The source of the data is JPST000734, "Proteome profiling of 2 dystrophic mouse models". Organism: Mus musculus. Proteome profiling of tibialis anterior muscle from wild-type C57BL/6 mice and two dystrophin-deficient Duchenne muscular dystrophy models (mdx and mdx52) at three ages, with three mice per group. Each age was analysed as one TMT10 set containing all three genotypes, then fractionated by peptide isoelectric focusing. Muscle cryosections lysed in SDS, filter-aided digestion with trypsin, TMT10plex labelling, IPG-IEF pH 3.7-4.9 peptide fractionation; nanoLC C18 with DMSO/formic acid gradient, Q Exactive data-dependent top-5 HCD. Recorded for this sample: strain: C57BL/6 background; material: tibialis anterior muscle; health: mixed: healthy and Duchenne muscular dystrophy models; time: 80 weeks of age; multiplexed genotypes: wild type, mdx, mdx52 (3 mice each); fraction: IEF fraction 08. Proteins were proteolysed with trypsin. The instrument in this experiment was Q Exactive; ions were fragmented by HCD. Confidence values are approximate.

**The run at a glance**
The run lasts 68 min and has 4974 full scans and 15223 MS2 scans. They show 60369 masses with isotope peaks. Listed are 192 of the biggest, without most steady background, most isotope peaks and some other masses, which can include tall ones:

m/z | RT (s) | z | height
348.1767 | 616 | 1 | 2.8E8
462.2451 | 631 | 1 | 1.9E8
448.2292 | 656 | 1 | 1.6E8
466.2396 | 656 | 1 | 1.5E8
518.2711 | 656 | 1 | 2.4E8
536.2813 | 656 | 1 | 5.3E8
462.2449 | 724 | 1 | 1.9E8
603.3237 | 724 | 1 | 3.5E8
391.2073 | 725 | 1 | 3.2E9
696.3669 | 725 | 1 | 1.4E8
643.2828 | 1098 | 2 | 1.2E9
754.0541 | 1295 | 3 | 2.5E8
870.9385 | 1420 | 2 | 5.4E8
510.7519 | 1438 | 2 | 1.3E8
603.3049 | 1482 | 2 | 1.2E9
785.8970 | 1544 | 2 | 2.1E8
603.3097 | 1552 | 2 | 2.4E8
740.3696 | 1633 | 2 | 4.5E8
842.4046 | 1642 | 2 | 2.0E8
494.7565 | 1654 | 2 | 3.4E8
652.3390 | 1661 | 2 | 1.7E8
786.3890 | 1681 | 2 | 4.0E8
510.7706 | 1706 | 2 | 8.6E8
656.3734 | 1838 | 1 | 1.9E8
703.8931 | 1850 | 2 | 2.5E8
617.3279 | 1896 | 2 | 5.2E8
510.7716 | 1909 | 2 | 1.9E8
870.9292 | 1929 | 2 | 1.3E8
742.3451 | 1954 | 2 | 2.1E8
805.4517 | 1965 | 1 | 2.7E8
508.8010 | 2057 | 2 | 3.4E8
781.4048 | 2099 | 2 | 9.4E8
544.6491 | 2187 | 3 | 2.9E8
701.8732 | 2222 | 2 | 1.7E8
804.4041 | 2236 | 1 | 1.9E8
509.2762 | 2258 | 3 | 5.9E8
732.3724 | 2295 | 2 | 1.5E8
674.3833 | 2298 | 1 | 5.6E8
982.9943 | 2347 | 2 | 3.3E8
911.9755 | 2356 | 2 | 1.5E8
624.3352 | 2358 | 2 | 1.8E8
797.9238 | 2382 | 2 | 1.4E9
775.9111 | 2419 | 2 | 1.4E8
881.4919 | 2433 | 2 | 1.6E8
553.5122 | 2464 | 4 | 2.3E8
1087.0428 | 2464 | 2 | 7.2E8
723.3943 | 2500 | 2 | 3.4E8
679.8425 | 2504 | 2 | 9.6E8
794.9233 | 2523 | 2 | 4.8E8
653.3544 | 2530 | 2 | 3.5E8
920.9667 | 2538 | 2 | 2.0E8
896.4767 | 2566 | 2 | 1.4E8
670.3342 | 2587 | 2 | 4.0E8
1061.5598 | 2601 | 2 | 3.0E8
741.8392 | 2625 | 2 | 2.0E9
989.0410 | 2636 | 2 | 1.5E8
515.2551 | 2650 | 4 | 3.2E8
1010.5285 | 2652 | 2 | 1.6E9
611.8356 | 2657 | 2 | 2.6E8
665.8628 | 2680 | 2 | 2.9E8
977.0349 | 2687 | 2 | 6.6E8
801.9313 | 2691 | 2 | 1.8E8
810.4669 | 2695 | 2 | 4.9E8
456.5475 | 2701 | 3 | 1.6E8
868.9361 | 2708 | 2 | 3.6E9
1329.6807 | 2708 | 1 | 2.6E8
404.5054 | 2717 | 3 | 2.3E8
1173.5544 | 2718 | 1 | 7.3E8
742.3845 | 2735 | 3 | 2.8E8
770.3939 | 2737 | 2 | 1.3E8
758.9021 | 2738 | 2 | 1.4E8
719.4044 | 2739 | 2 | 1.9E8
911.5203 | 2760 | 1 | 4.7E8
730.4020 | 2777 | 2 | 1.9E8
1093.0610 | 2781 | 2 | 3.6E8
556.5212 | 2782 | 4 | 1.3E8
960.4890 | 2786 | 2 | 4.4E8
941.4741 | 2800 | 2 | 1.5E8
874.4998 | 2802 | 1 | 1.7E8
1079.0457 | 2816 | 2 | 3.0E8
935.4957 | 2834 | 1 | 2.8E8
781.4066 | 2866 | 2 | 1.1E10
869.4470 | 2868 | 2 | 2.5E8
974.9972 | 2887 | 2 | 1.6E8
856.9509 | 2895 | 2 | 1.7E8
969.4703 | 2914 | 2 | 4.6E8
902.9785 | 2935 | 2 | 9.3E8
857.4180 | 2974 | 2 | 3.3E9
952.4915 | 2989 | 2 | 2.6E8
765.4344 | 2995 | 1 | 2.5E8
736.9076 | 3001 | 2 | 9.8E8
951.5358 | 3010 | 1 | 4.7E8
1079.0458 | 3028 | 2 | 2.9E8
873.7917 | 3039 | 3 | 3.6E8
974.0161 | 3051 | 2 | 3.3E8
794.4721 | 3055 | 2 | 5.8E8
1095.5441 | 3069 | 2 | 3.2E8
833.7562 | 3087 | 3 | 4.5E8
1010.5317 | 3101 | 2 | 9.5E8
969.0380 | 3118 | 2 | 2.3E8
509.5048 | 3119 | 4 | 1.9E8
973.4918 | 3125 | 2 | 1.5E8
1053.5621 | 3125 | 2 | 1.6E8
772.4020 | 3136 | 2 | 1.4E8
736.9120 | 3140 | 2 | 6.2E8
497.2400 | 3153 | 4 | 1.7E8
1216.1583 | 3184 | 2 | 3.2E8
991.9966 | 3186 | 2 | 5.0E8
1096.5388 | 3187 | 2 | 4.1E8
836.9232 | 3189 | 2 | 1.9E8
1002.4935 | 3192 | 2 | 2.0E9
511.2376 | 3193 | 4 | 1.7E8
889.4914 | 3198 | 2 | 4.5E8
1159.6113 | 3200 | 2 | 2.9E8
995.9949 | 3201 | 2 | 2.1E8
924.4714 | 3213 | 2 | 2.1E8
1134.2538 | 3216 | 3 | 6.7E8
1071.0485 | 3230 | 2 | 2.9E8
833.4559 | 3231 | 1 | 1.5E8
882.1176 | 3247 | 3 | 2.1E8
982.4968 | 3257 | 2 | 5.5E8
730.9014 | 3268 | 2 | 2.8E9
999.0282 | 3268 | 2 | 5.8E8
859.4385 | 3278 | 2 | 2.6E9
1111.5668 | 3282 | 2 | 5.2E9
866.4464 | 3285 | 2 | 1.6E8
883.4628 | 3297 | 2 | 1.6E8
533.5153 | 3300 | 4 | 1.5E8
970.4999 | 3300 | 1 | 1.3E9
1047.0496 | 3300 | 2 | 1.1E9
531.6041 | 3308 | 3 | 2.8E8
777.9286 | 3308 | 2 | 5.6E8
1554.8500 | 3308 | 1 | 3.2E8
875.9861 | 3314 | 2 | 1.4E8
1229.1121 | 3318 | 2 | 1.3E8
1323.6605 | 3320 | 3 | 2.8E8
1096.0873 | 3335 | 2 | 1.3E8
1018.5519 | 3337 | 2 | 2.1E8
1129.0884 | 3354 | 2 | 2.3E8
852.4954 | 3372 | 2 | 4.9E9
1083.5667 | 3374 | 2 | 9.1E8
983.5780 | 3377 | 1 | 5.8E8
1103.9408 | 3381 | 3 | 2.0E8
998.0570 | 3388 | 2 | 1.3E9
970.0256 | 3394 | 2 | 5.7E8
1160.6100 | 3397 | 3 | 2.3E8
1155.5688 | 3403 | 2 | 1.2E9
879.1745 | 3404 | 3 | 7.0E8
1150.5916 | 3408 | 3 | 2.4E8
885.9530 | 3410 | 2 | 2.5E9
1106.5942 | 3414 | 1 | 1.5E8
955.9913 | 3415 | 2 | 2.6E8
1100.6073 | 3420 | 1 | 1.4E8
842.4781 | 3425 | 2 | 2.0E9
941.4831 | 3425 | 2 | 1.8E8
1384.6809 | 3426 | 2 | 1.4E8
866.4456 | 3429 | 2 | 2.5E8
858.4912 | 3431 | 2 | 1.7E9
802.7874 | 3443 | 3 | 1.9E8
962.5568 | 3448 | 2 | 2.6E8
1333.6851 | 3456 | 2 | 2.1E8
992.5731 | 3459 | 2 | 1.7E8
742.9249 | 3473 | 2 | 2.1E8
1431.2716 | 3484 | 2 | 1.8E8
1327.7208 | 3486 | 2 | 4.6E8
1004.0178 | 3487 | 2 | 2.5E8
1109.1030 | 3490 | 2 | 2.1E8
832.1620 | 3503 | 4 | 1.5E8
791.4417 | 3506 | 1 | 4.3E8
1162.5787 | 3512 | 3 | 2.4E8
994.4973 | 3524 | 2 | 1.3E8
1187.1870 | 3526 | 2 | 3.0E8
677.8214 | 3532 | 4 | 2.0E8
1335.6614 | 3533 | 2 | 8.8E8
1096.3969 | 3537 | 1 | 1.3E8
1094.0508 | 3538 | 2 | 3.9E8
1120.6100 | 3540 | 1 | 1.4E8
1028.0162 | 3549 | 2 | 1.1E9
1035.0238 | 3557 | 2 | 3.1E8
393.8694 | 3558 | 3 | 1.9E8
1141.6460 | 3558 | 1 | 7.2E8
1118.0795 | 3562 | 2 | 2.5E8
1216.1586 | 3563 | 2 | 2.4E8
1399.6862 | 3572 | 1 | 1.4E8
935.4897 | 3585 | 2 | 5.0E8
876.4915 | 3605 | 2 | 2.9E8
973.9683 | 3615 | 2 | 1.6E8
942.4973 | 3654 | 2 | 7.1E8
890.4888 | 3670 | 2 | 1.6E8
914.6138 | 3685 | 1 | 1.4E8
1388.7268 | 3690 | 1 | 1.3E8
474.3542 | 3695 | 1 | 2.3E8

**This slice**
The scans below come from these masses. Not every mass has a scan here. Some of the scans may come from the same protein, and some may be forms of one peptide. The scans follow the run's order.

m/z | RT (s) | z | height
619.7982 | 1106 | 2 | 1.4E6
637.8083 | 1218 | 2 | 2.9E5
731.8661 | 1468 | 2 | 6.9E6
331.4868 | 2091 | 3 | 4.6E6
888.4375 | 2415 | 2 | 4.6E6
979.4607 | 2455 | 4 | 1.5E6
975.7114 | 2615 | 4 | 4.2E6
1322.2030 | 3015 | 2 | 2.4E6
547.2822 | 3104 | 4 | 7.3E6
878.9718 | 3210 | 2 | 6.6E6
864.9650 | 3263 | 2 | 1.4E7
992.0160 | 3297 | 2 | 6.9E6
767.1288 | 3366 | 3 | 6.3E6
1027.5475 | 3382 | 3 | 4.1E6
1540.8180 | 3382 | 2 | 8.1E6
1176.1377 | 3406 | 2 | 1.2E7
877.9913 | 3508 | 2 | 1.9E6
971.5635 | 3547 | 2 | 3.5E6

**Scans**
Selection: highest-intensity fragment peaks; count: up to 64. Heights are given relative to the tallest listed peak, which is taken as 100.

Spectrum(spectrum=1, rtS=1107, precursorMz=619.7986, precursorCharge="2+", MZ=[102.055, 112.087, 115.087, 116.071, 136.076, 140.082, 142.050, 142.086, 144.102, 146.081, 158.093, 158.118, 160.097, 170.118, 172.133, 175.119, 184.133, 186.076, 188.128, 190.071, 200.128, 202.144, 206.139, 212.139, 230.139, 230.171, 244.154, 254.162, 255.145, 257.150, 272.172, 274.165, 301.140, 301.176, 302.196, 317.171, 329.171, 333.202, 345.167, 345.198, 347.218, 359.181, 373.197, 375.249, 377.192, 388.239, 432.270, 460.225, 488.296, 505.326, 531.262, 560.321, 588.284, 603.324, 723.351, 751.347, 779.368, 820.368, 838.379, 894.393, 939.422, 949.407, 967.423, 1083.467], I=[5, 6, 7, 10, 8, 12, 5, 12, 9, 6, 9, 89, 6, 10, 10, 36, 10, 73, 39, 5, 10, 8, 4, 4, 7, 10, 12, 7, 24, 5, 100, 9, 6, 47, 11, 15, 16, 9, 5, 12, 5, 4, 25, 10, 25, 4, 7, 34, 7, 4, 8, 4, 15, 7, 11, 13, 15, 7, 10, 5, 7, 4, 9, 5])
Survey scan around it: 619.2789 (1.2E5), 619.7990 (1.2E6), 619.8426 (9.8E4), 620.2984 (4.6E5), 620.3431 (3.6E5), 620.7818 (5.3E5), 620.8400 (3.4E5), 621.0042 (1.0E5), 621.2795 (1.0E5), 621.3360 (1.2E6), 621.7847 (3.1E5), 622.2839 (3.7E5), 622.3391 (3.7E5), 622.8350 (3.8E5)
Candidate peptides:
- [TMT6plex]-N[Deamidated]DAGYSEPR, 0.99
From: Titin (Ttn, A2ASS6)
Peak annotations:
102.055  imm E
112.087  imm R-NH3
136.076  imm Y
158.093  y1-NH3
175.119  y1
230.171  intact tag
254.162  y2-H2O
255.145  y2-NH3
272.172  y2
345.198  b1
460.225  b2
531.262  b3
588.284  b4
723.351  a5
751.347  b5
779.368  y7
820.368  b6-H2O
838.379  b6
894.393  y8
939.422  a7
949.407  b7-H2O
967.423  b7

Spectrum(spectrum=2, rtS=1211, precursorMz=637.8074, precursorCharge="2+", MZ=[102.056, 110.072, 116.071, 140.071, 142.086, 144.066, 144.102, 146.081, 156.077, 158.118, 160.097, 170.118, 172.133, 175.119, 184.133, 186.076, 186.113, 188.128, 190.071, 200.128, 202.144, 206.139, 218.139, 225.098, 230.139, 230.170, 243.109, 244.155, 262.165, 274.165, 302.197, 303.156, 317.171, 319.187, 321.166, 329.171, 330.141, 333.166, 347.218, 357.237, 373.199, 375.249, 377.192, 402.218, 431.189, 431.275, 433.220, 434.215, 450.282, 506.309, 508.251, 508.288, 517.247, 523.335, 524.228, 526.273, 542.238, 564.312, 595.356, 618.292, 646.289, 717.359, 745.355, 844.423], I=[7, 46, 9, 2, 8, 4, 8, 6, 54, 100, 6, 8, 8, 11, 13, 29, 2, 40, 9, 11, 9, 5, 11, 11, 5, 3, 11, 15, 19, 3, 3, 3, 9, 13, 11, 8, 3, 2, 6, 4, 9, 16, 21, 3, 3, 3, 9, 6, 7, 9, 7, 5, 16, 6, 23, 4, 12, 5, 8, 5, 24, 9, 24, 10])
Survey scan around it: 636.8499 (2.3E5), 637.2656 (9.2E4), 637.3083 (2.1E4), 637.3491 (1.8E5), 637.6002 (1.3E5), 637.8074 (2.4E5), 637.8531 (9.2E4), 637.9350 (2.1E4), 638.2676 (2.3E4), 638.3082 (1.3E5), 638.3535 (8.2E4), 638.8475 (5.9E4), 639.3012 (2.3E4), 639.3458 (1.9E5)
Candidate peptides:
- [TMT6plex]-GDDEVVTSSH, 0.99
From: Titin (Ttn, A2ASS6)
Peak annotations:
102.056  imm E
110.072  imm H
156.077  y1
225.098  y2-H2O
230.170  intact tag
243.109  y2
330.141  y3
402.218  b2
431.189  y4
517.247  b3
618.292  a4
646.289  b4
717.359  a5
745.355  b5
844.423  b6

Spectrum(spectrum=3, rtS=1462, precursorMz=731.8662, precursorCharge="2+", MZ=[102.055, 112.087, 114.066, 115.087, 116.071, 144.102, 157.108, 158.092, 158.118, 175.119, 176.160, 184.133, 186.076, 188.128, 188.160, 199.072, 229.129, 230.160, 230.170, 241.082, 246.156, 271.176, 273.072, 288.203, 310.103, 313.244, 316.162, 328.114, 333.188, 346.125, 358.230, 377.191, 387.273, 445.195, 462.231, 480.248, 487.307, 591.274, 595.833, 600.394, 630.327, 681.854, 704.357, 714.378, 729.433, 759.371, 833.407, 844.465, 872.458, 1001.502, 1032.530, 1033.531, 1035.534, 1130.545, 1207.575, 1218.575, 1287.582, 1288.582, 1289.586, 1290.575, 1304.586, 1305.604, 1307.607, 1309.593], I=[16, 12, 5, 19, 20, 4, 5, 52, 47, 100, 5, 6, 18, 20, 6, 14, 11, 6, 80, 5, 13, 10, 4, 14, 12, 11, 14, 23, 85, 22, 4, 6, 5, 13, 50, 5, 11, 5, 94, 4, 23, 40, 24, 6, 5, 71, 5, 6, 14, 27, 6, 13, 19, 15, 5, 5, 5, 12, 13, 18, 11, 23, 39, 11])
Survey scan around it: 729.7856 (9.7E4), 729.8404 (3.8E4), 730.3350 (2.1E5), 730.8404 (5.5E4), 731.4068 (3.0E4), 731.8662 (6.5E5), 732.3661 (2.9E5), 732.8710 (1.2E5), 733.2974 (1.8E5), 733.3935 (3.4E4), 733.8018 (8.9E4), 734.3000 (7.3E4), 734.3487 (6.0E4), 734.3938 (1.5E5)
Candidate peptides:
- [TMT6plex]-GDK[Succinyl]EIEESAR, 0.90
From: Titin (Ttn, A2ASS6)
Peak annotations:
102.055  imm E
112.087  imm R-NH3
157.108  y1-H2O
158.092  y1-NH3
175.119  y1
229.129  y2-NH3
230.170  intact tag
246.156  y2
316.162  y3-NH3
328.114  int EES-H2O
333.188  y3
346.125  int EES
462.231  y4
591.274  y5
630.327  b3
704.357  y6
759.371  b4
833.407  y7
844.465  a5
872.458  b5
1001.502  b6
1130.545  b7

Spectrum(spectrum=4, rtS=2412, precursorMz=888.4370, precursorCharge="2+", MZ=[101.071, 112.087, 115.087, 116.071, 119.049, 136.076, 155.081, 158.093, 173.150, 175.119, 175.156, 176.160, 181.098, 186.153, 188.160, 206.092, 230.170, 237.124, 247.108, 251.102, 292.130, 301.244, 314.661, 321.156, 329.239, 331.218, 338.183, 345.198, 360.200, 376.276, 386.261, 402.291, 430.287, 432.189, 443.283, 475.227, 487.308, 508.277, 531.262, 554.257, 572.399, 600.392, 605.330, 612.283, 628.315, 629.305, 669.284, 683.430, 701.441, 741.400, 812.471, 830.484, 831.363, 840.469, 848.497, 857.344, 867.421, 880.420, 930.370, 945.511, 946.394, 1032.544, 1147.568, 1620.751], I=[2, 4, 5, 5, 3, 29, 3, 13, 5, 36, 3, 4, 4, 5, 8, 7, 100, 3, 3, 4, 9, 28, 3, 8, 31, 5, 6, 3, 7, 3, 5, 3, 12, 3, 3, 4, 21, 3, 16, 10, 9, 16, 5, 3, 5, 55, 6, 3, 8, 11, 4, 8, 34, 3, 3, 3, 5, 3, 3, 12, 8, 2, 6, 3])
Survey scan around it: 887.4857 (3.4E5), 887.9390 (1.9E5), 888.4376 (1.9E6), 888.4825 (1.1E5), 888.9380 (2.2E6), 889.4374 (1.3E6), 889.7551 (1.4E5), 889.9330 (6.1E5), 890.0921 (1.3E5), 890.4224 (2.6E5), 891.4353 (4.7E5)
Candidate peptides:
- [TMT6plex]-VTGLTEN[Deamidated]SDYQYR, 0.99
From: Titin (Ttn, A2ASS6)
Peak annotations:
101.071  imm Q
112.087  imm R-NH3
136.076  imm Y
158.093  y1-NH3
175.119  y1
230.170  intact tag
292.130  int YQ
301.244  a1
321.156  y2-NH3
329.239  b1
338.183  y2
402.291  a2
430.287  b2
487.308  b3
572.399  a4
600.392  b4
612.283  y4-NH3
629.305  y4
683.430  b5-H2O
701.441  b5
812.471  b6-H2O
830.484  b6
831.363  y6
945.511  b7
946.394  y7
1032.544  b8
1147.568  b9

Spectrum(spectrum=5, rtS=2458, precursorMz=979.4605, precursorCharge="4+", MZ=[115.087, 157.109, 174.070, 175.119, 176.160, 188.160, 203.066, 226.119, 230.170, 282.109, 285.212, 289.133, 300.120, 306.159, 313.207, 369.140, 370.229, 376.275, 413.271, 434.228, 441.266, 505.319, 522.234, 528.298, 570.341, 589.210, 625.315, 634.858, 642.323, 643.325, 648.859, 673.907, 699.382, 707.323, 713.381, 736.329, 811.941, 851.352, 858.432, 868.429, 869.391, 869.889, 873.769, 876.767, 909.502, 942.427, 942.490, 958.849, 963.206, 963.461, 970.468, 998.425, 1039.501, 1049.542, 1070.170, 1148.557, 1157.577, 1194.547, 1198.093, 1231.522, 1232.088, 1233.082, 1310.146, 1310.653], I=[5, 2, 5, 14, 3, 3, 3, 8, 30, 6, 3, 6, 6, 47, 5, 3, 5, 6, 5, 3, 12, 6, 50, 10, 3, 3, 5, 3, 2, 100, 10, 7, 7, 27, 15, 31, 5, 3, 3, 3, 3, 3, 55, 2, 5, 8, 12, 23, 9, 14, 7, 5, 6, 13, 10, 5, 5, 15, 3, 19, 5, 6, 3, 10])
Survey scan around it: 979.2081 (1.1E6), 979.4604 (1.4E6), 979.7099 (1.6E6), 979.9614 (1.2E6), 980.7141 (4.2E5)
Candidate peptides:
- [TMT6plex]-M[Oxidation]GASDPSDSSDPQVAK[TMT6plex]EREEEPVFDVDSEMR at M+1, 0.90
From: Titin (Ttn, A2ASS6)
Peak annotations:
157.109  y1-H2O
175.119  y1
230.170  intact tag
282.109  int SDP-H2O
289.133  y2-NH3
300.120  int SDP
306.159  y2
370.229  b2-CH4SO
434.228  b2
441.266  b3-CH4SO
522.234  y4
528.298  b4-CH4SO
589.210  int PSDSSD
643.325  b5-CH4SO
707.323  b5
736.329  y6
851.352  y7
869.391  y14^2+
869.889  y14^2+ isotope
873.769  y20^3+
963.206  p-CH4SO^4+
963.461  p-CH4SO^4+ isotope
998.425  y8
1194.547  y10
1231.522  b11-CH4SO
1310.146  y20^2+
1310.653  y20^2+ isotope

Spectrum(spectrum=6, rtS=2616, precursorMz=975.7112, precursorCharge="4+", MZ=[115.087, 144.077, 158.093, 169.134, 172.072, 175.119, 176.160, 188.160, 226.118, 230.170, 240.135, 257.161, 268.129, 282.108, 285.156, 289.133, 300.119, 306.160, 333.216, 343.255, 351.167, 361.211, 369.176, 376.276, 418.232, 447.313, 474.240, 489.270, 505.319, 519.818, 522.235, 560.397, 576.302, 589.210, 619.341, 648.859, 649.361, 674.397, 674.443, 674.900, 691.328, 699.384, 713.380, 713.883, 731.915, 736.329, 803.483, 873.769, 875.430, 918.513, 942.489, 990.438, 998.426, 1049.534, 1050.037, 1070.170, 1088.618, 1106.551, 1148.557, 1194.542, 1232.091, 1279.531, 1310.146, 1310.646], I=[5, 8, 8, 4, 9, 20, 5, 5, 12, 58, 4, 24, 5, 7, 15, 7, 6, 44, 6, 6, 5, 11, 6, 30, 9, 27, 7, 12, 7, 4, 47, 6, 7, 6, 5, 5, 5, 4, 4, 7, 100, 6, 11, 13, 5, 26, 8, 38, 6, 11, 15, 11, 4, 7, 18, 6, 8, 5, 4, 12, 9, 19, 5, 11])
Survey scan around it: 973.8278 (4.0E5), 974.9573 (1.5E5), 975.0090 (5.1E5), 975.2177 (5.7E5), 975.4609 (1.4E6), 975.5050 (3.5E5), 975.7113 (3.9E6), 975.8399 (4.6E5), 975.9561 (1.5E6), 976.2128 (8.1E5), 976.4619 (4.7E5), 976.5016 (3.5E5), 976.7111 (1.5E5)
Candidate peptides:
- [TMT6plex]-MGASDPSDSSDPQVAK[TMT6plex]EREEEPVFDVDSEMR at M+2, 0.90
From: Titin (Ttn, A2ASS6)
Peak annotations:
158.093  y1-NH3
175.119  y1
226.118  int PQ
230.170  intact tag
282.108  int SDP-H2O
289.133  y2-NH3
300.119  int SDP
306.160  y2
333.216  a1
361.211  b1
418.232  b2
489.270  b3
522.235  y4
576.302  b4
589.210  int PSDSSD
691.328  b5
736.329  y6
873.769  y20^3+
990.438  b8
998.426  y8
1194.542  y10
1279.531  b11
1310.146  y20^2+
1310.646  y20^2+ isotope

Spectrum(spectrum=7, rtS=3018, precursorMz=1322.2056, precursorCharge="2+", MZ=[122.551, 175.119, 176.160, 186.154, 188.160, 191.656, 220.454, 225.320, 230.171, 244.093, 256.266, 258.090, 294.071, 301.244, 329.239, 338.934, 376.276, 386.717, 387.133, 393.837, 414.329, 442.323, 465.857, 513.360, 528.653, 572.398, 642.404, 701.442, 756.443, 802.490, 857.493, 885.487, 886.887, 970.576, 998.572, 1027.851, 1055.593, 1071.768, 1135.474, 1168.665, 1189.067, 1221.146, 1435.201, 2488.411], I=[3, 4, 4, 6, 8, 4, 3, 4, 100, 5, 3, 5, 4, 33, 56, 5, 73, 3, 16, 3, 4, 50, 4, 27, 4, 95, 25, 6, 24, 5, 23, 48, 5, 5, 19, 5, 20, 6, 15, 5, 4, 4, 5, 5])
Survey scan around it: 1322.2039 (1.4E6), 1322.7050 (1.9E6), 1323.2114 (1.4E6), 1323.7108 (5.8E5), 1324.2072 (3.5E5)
Candidate peptides:
- [TMT6plex]-VLAENEIGIGEPC[Carbamidomethyl]ETTEPVK[TMT6plex], 0.99
From: Titin (Ttn, A2ASS6)
Peak annotations:
230.171  intact tag
244.093  int EN
258.090  int PC[Carbamidomethyl]
301.244  a1
329.239  b1
376.276  y1
387.133  int EPC[Carbamidomethyl]
414.329  a2
442.323  b2
513.360  b3
572.398  y3
642.404  b4
701.442  y4
756.443  b5
802.490  y5
857.493  a6
885.487  b6
970.576  a7
998.572  b7
1055.593  b8

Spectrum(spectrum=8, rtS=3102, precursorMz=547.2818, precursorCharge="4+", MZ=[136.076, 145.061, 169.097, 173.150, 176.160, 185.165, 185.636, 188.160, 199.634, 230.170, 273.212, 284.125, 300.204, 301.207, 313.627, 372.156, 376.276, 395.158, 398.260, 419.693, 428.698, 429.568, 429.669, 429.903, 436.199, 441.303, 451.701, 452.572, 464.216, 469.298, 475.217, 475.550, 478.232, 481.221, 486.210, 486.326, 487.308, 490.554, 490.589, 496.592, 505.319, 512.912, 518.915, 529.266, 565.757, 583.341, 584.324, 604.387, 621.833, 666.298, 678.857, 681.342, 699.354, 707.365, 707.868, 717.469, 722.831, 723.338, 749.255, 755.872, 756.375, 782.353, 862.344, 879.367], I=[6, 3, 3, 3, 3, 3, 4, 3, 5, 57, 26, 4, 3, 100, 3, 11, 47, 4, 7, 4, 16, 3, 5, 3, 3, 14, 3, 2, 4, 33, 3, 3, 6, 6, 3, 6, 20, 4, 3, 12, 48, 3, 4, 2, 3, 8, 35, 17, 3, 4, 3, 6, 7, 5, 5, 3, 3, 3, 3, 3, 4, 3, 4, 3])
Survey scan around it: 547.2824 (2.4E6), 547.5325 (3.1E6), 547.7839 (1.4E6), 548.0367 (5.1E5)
Candidate peptides: unidentified

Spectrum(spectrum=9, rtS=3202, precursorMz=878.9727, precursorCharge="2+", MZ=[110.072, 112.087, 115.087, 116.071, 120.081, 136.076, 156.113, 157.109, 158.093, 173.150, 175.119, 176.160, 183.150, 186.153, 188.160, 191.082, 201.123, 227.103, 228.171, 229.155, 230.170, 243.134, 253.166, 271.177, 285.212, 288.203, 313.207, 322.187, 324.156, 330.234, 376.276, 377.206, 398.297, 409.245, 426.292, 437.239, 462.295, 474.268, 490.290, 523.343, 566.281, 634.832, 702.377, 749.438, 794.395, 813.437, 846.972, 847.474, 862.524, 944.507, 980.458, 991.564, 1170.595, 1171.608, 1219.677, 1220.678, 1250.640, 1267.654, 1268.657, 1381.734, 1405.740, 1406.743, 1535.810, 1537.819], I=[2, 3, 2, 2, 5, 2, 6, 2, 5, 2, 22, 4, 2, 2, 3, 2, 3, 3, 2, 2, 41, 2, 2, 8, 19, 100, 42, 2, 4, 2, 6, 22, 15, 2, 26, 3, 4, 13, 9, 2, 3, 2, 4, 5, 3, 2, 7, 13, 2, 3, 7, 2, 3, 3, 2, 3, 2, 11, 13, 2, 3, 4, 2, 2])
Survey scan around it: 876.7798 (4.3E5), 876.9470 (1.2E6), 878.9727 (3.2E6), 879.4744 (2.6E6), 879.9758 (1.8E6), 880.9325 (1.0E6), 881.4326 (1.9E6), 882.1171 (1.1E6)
Candidate peptides:
- [TMT6plex]-M[Oxidation]LPPEIELDADLR, 0.99
From: Titin (Ttn, A2ASS6)
Peak annotations:
112.087  imm R-NH3
157.109  y1-H2O
158.093  y1-NH3
175.119  y1
227.103  int PE
230.170  intact tag
243.134  int EI
271.177  y2-NH3
288.203  y2
324.156  int PPE
377.206  b1
426.292  b2-CH4SO
437.239  int LPPE
462.295  a2
474.268  y4
490.290  b2
523.343  b3-CH4SO
566.281  int PPEIE
702.377  y6
749.438  b5-CH4SO
813.437  b5
846.972  p-CH4SO^2+
847.474  p-CH4SO^2+ isotope
862.524  b6-CH4SO
944.507  y8
991.564  b7-CH4SO
1170.595  y10
1171.608  y10 isotope
1219.677  b9-CH4SO
1267.654  y11
1268.657  y11 isotope
1405.740  b11-CH4SO
1406.743  b11-CH4SO isotope

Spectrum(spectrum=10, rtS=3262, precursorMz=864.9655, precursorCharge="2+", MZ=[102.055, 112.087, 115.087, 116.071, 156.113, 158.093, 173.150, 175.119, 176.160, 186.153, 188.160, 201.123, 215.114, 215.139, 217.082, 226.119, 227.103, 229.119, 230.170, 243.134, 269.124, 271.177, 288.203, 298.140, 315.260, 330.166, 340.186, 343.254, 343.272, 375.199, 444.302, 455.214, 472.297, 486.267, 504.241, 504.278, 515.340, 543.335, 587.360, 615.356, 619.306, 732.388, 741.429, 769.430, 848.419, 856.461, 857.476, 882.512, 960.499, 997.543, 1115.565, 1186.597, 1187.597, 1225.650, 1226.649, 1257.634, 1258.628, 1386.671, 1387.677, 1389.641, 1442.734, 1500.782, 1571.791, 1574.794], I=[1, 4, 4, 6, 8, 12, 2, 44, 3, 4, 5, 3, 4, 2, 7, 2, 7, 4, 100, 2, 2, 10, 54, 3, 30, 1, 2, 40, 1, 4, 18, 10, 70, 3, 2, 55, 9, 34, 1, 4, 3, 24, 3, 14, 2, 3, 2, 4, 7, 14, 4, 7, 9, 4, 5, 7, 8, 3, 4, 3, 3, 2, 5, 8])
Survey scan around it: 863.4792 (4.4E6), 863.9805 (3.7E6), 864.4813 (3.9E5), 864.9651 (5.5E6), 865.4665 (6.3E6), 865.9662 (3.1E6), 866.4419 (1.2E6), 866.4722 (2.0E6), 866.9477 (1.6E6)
Candidate peptides:
- [TMT6plex]-LEAPELDLDSELR, 0.99
From: Titin (Ttn, A2ASS6)
Peak annotations:
102.055  imm E
112.087  imm R-NH3
158.093  y1-NH3
175.119  y1
201.123  int LD-CO
215.139  int EL-CO
217.082  int SE
227.103  int PE
229.119  int LD
230.170  intact tag
243.134  int EL
271.177  y2-NH3
288.203  y2
298.140  int EAP
315.260  a1
330.166  int SEL
340.186  int PEL
343.254  b1
444.302  a2
455.214  int PELD
472.297  b2
486.267  y4-H2O
504.278  y4
515.340  a3
543.335  b3
619.306  y5
732.388  y6
769.430  b5
882.512  b6
960.499  y8
997.543  b7
1186.597  y10
1187.597  y10 isotope
1225.650  b9
1226.649  b9 isotope
1257.634  y11
1258.628  y11 isotope
1386.671  y12
1387.677  y12 isotope

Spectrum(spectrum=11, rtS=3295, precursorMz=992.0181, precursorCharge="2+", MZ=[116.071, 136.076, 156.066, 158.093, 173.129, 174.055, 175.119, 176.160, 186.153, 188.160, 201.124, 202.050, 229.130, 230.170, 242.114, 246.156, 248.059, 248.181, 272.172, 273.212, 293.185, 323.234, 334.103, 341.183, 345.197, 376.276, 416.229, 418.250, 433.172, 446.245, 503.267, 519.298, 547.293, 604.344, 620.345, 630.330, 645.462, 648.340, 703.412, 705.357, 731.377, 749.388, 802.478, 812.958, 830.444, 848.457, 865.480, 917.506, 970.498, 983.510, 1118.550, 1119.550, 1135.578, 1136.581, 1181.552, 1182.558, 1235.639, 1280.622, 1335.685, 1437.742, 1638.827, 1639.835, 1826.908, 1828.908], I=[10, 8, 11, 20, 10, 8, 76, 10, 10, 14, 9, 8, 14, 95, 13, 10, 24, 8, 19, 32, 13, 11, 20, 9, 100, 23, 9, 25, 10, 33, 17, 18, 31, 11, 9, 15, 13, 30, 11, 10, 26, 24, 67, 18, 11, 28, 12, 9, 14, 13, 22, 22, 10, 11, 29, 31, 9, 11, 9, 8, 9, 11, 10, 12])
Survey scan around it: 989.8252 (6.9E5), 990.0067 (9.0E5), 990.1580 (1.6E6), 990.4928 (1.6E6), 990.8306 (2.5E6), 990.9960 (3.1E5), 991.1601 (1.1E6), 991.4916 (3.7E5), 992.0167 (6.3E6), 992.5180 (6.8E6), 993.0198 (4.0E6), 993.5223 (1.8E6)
Candidate peptides:
- [TMT6plex]-DTTTTVW[Dioxidation]DVVSATVAR, 0.90
From: Titin (Ttn, A2ASS6)
Peak annotations:
158.093  y1-NH3
173.129  int TV-CO
175.119  y1
201.124  int TV
229.130  y2-NH3
230.170  intact tag
246.156  y2
334.103  int W[Dioxidation]D
345.197  b1
418.250  a2
433.172  int VW[Dioxidation]D
446.245  b2
519.298  a3
547.293  b3
604.344  y6
620.345  a4
630.330  b4-H2O
648.340  b4
703.412  y7
731.377  b5-H2O
749.388  b5
802.478  y8
830.444  b6-H2O
848.457  b6
917.506  y9
983.510  p-NH3^2+
1118.550  y10-NH3
1119.550  y10-NH3 isotope
1135.578  y10
1136.581  y10 isotope
1181.552  b8
1182.558  b8 isotope
1280.622  b9
1335.685  y12

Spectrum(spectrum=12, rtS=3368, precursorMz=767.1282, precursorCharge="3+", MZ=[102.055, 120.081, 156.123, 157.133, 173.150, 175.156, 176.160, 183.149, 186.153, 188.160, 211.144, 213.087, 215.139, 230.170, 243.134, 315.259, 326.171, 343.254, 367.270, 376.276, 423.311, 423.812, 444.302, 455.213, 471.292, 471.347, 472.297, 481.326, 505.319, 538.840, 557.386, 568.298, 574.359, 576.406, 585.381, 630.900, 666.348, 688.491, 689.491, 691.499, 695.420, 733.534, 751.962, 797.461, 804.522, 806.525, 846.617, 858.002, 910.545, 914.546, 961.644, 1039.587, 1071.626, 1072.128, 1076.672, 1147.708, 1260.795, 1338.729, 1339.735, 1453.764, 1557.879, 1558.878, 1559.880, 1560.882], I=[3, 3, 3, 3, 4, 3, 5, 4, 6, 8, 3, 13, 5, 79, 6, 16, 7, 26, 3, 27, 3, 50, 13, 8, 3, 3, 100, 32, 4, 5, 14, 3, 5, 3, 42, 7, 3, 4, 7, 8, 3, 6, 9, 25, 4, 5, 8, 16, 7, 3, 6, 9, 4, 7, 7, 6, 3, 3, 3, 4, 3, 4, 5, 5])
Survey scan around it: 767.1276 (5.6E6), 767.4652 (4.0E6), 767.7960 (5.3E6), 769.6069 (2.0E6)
Candidate peptides:
- [TMT6plex]-LEIPDLELADDLK[TMT6plex]K[TMT6plex], 0.99
From: Titin (Ttn, A2ASS6)
Peak annotations:
102.055  imm E
183.149  int IP-CO
211.144  int IP
213.087  int PD
215.139  int EI-CO
230.170  intact tag
243.134  int EI
315.259  a1
326.171  int IPD
343.254  b1
367.270  y2^2+
376.276  y1
423.812  y3^2+
444.302  a2
455.213  int EIPD
471.347  int LK[TMT6plex]
472.297  b2
481.326  y4^2+
538.840  y5^2+
557.386  a3
568.298  int PDLEL
574.359  y6^2+
585.381  b3
630.900  y7^2+
695.420  y8^2+
733.534  y2
751.962  y9^2+
797.461  b5
846.617  y3
858.002  y11^2+
910.545  b6
914.546  y12^2+
961.644  y4
1039.587  b7
1076.672  y5
1147.708  y6
1260.795  y7
1338.729  b10
1339.735  b10 isotope
1453.764  b11

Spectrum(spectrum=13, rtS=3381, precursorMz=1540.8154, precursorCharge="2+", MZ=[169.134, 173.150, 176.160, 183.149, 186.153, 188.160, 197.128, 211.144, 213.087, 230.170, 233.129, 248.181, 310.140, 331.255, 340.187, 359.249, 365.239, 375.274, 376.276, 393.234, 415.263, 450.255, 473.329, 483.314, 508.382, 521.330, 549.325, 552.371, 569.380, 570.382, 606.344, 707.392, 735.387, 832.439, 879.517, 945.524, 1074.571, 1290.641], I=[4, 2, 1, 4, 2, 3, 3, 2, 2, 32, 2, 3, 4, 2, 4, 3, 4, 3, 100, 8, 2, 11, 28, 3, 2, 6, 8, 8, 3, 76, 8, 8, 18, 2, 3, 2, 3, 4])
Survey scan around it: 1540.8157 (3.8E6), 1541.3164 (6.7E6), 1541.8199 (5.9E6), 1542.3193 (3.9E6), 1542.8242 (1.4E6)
Candidate peptides:
- [TMT6plex]-YGVGEPLESEPVLAVDPYGPPDPPK[TMT6plex], 0.99
From: Titin (Ttn, A2ASS6)
Peak annotations:
169.134  int PV-CO
183.149  int PL-CO
197.128  int PV
211.144  int PL
213.087  int DP
230.170  intact tag
310.140  int PPD
340.187  int EPL
359.249  y1-NH3
365.239  a1
376.276  y1
393.234  b1
450.255  b2
473.329  y2
521.330  a3
549.325  b3
552.371  y3-H2O
570.382  y3
606.344  b4
707.392  a5
735.387  b5
832.439  b6
879.517  y6
945.524  b7
1074.571  b8
1290.641  b10

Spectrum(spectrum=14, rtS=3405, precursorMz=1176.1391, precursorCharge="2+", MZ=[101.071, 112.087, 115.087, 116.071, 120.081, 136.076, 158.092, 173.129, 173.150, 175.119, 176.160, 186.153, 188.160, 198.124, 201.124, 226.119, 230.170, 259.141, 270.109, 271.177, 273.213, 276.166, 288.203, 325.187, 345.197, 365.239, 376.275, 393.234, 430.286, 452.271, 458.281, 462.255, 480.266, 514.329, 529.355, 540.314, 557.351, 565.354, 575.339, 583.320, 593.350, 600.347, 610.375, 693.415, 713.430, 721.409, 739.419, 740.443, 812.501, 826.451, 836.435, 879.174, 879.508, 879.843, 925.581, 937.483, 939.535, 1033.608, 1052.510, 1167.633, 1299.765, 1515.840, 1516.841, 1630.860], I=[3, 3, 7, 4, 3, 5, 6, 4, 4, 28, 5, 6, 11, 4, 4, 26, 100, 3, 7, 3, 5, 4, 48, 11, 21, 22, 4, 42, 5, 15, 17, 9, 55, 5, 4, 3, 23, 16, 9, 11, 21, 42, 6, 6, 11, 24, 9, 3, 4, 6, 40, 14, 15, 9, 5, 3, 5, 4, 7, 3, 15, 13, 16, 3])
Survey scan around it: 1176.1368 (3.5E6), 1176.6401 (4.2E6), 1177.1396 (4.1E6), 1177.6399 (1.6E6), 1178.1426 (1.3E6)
Candidate peptides:
- [TMT6plex]-YSIQN[Deamidated]TDSSSLLVIPQVTR, 0.99
From: Titin (Ttn, A2ASS6)
Peak annotations:
101.071  imm Q
112.087  imm R-NH3
136.076  imm Y
158.092  y1-NH3
173.129  int SI-CO
175.119  y1
198.124  int PQ-CO
201.124  int SI
226.119  int PQ
230.170  intact tag
259.141  y2-NH3
276.166  y2
325.187  int PQV
365.239  a1
393.234  b1
452.271  a2
462.255  b2-H2O
480.266  b2
565.354  a3
575.339  b3-H2O
583.320  y5-NH3
593.350  b3
600.347  y5
693.415  a4
713.430  y6
721.409  b4
812.501  y7
836.435  b5
925.581  y8
937.483  b6
1052.510  b7
1167.633  p-NH3^2+
1299.765  y12
1515.840  y14
1516.841  y14 isotope
1630.860  y15

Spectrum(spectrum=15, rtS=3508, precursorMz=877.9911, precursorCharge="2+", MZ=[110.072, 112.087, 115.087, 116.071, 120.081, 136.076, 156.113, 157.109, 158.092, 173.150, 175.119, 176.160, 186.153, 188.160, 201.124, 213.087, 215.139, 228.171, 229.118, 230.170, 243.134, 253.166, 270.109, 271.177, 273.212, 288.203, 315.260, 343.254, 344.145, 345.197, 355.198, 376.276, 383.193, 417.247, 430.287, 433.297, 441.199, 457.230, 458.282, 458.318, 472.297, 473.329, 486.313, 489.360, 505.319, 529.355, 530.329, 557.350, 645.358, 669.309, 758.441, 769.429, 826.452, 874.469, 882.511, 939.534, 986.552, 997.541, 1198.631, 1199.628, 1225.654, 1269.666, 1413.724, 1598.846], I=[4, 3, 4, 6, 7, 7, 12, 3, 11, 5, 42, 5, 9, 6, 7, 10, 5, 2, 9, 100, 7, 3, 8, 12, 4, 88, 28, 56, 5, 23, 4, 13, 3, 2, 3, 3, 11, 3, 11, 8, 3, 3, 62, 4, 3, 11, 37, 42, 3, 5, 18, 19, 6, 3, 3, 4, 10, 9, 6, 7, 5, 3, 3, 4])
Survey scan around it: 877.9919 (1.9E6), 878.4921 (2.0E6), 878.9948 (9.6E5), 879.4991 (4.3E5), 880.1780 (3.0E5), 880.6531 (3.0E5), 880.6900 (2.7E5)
Candidate peptides:
- [TMT6plex]-LE[Methyl]APDIDLDLELR, 0.90
From: Titin (Ttn, A2ASS6)
Peak annotations:
112.087  imm R-NH3
157.109  y1-H2O
158.092  y1-NH3
175.119  y1
201.124  int DI-CO
213.087  int PD
215.139  int LE-CO
229.118  int DI
230.170  intact tag
243.134  int LE
271.177  y2-NH3
288.203  y2
315.260  a1
343.254  b1
344.145  int DID
417.247  y3
441.199  int PDID
457.230  int DIDL
458.318  a2
486.313  b2
529.355  a3
530.329  y4
557.350  b3
645.358  y5
669.309  int PDIDLD
758.441  y6
769.429  b5
882.511  b6
986.552  y8
997.541  b7
1198.631  y10
1199.628  y10 isotope
1225.654  b9
1269.666  y11

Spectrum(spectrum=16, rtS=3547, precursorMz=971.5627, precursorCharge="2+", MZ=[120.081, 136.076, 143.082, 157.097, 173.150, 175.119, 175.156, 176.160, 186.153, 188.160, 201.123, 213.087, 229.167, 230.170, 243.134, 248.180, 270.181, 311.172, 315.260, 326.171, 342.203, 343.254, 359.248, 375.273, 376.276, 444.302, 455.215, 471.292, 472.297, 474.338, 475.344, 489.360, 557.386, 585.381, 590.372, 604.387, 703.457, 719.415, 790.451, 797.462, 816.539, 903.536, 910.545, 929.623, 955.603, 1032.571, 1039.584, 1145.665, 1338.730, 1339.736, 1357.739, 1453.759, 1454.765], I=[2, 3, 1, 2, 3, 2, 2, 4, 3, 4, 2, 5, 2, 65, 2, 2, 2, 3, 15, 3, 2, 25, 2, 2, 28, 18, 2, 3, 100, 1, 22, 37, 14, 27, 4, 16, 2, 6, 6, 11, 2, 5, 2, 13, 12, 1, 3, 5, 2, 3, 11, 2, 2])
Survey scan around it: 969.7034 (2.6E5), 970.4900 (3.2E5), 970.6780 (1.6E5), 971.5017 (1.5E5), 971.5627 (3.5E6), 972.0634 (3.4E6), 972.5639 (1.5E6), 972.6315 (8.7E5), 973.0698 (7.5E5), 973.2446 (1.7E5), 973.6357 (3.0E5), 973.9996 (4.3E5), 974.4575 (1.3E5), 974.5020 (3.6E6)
Compared with scan 12, the neutral mass is about 357.25 Da lighter. Recurring here: scan 12's b2, b3, b5, b6, b7, b10, b11 and y1. Shifted by that mass: scan 12's y3 to 489.360 (y2 here), y4 to 604.387 (y3 here), y5 to 719.415 (y4 here), y6 to 790.451 (y5 here), y7 to 903.536 (y6 here).
Candidate peptides:
- [TMT6plex]-LEIPDLELADDLK[TMT6plex], 0.99
From: Titin (Ttn, A2ASS6)
Peak annotations:
213.087  int PD
230.170  intact tag
243.134  int EI
315.260  a1
326.171  int IPD
343.254  b1
359.248  y1-NH3
376.276  y1
444.302  a2
455.215  int EIPD
472.297  b2
489.360  y2
557.386  a3
585.381  b3
604.387  y3
719.415  y4
790.451  y5
797.462  b5
903.536  y6
910.545  b6
1032.571  y7
1039.584  b7
1145.665  y8
1338.730  b10
1339.736  y10-H2O
1357.739  y10
1453.759  b11
1454.765  b11 isotope

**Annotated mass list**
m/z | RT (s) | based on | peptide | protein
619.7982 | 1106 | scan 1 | [TMT6plex]-N[Deamidated]DAGYSEPR | Ttn
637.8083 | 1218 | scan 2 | [TMT6plex]-GDDEVVTSSH | Ttn
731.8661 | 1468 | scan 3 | [TMT6plex]-GDK[Succinyl]EIEESAR | Ttn
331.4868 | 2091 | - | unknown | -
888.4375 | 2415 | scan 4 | [TMT6plex]-VTGLTEN[Deamidated]SDYQYR | Ttn
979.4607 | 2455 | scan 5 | [TMT6plex]-M[Oxidation]GASDPSDSSDPQVAK[TMT6plex]EREEEPVFDVDSEMR at M+1 | Ttn
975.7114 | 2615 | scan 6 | [TMT6plex]-MGASDPSDSSDPQVAK[TMT6plex]EREEEPVFDVDSEMR at M+2 | Ttn
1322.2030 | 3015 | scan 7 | [TMT6plex]-VLAENEIGIGEPC[Carbamidomethyl]ETTEPVK[TMT6plex] | Ttn
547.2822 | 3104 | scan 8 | unknown | -
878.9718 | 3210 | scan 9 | [TMT6plex]-M[Oxidation]LPPEIELDADLR | Ttn
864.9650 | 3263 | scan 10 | [TMT6plex]-LEAPELDLDSELR | Ttn
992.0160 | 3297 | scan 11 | [TMT6plex]-DTTTTVW[Dioxidation]DVVSATVAR | Ttn
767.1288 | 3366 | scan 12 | [TMT6plex]-LEIPDLELADDLK[TMT6plex]K[TMT6plex] | Ttn
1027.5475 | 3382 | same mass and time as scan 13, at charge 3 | [TMT6plex]-YGVGEPLESEPVLAVDPYGPPDPPK[TMT6plex] | Ttn
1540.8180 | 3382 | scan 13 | [TMT6plex]-YGVGEPLESEPVLAVDPYGPPDPPK[TMT6plex] | Ttn
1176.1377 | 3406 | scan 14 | [TMT6plex]-YSIQN[Deamidated]TDSSSLLVIPQVTR | Ttn
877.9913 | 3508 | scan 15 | [TMT6plex]-LE[Methyl]APDIDLDLELR | Ttn
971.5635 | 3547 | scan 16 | [TMT6plex]-LEIPDLELADDLK[TMT6plex] | Ttn

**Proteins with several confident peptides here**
- Scans 1, 2, 3, 4, 5, 6, 7, 9, 10, 11, 12, 13, 14, 15 and 16: 14 peptides of Titin (Ttn, A2ASS6). These scans cover residues 20724-20733, 23424-23448, 23644-23656, 24726-24738, 25153-25168, 25451-25460, 25808-25820, 27952-27982, 28916-28928, 29107-29125, 29228-29247, 30411-30419 and 31230-31243 of its 35213 residues.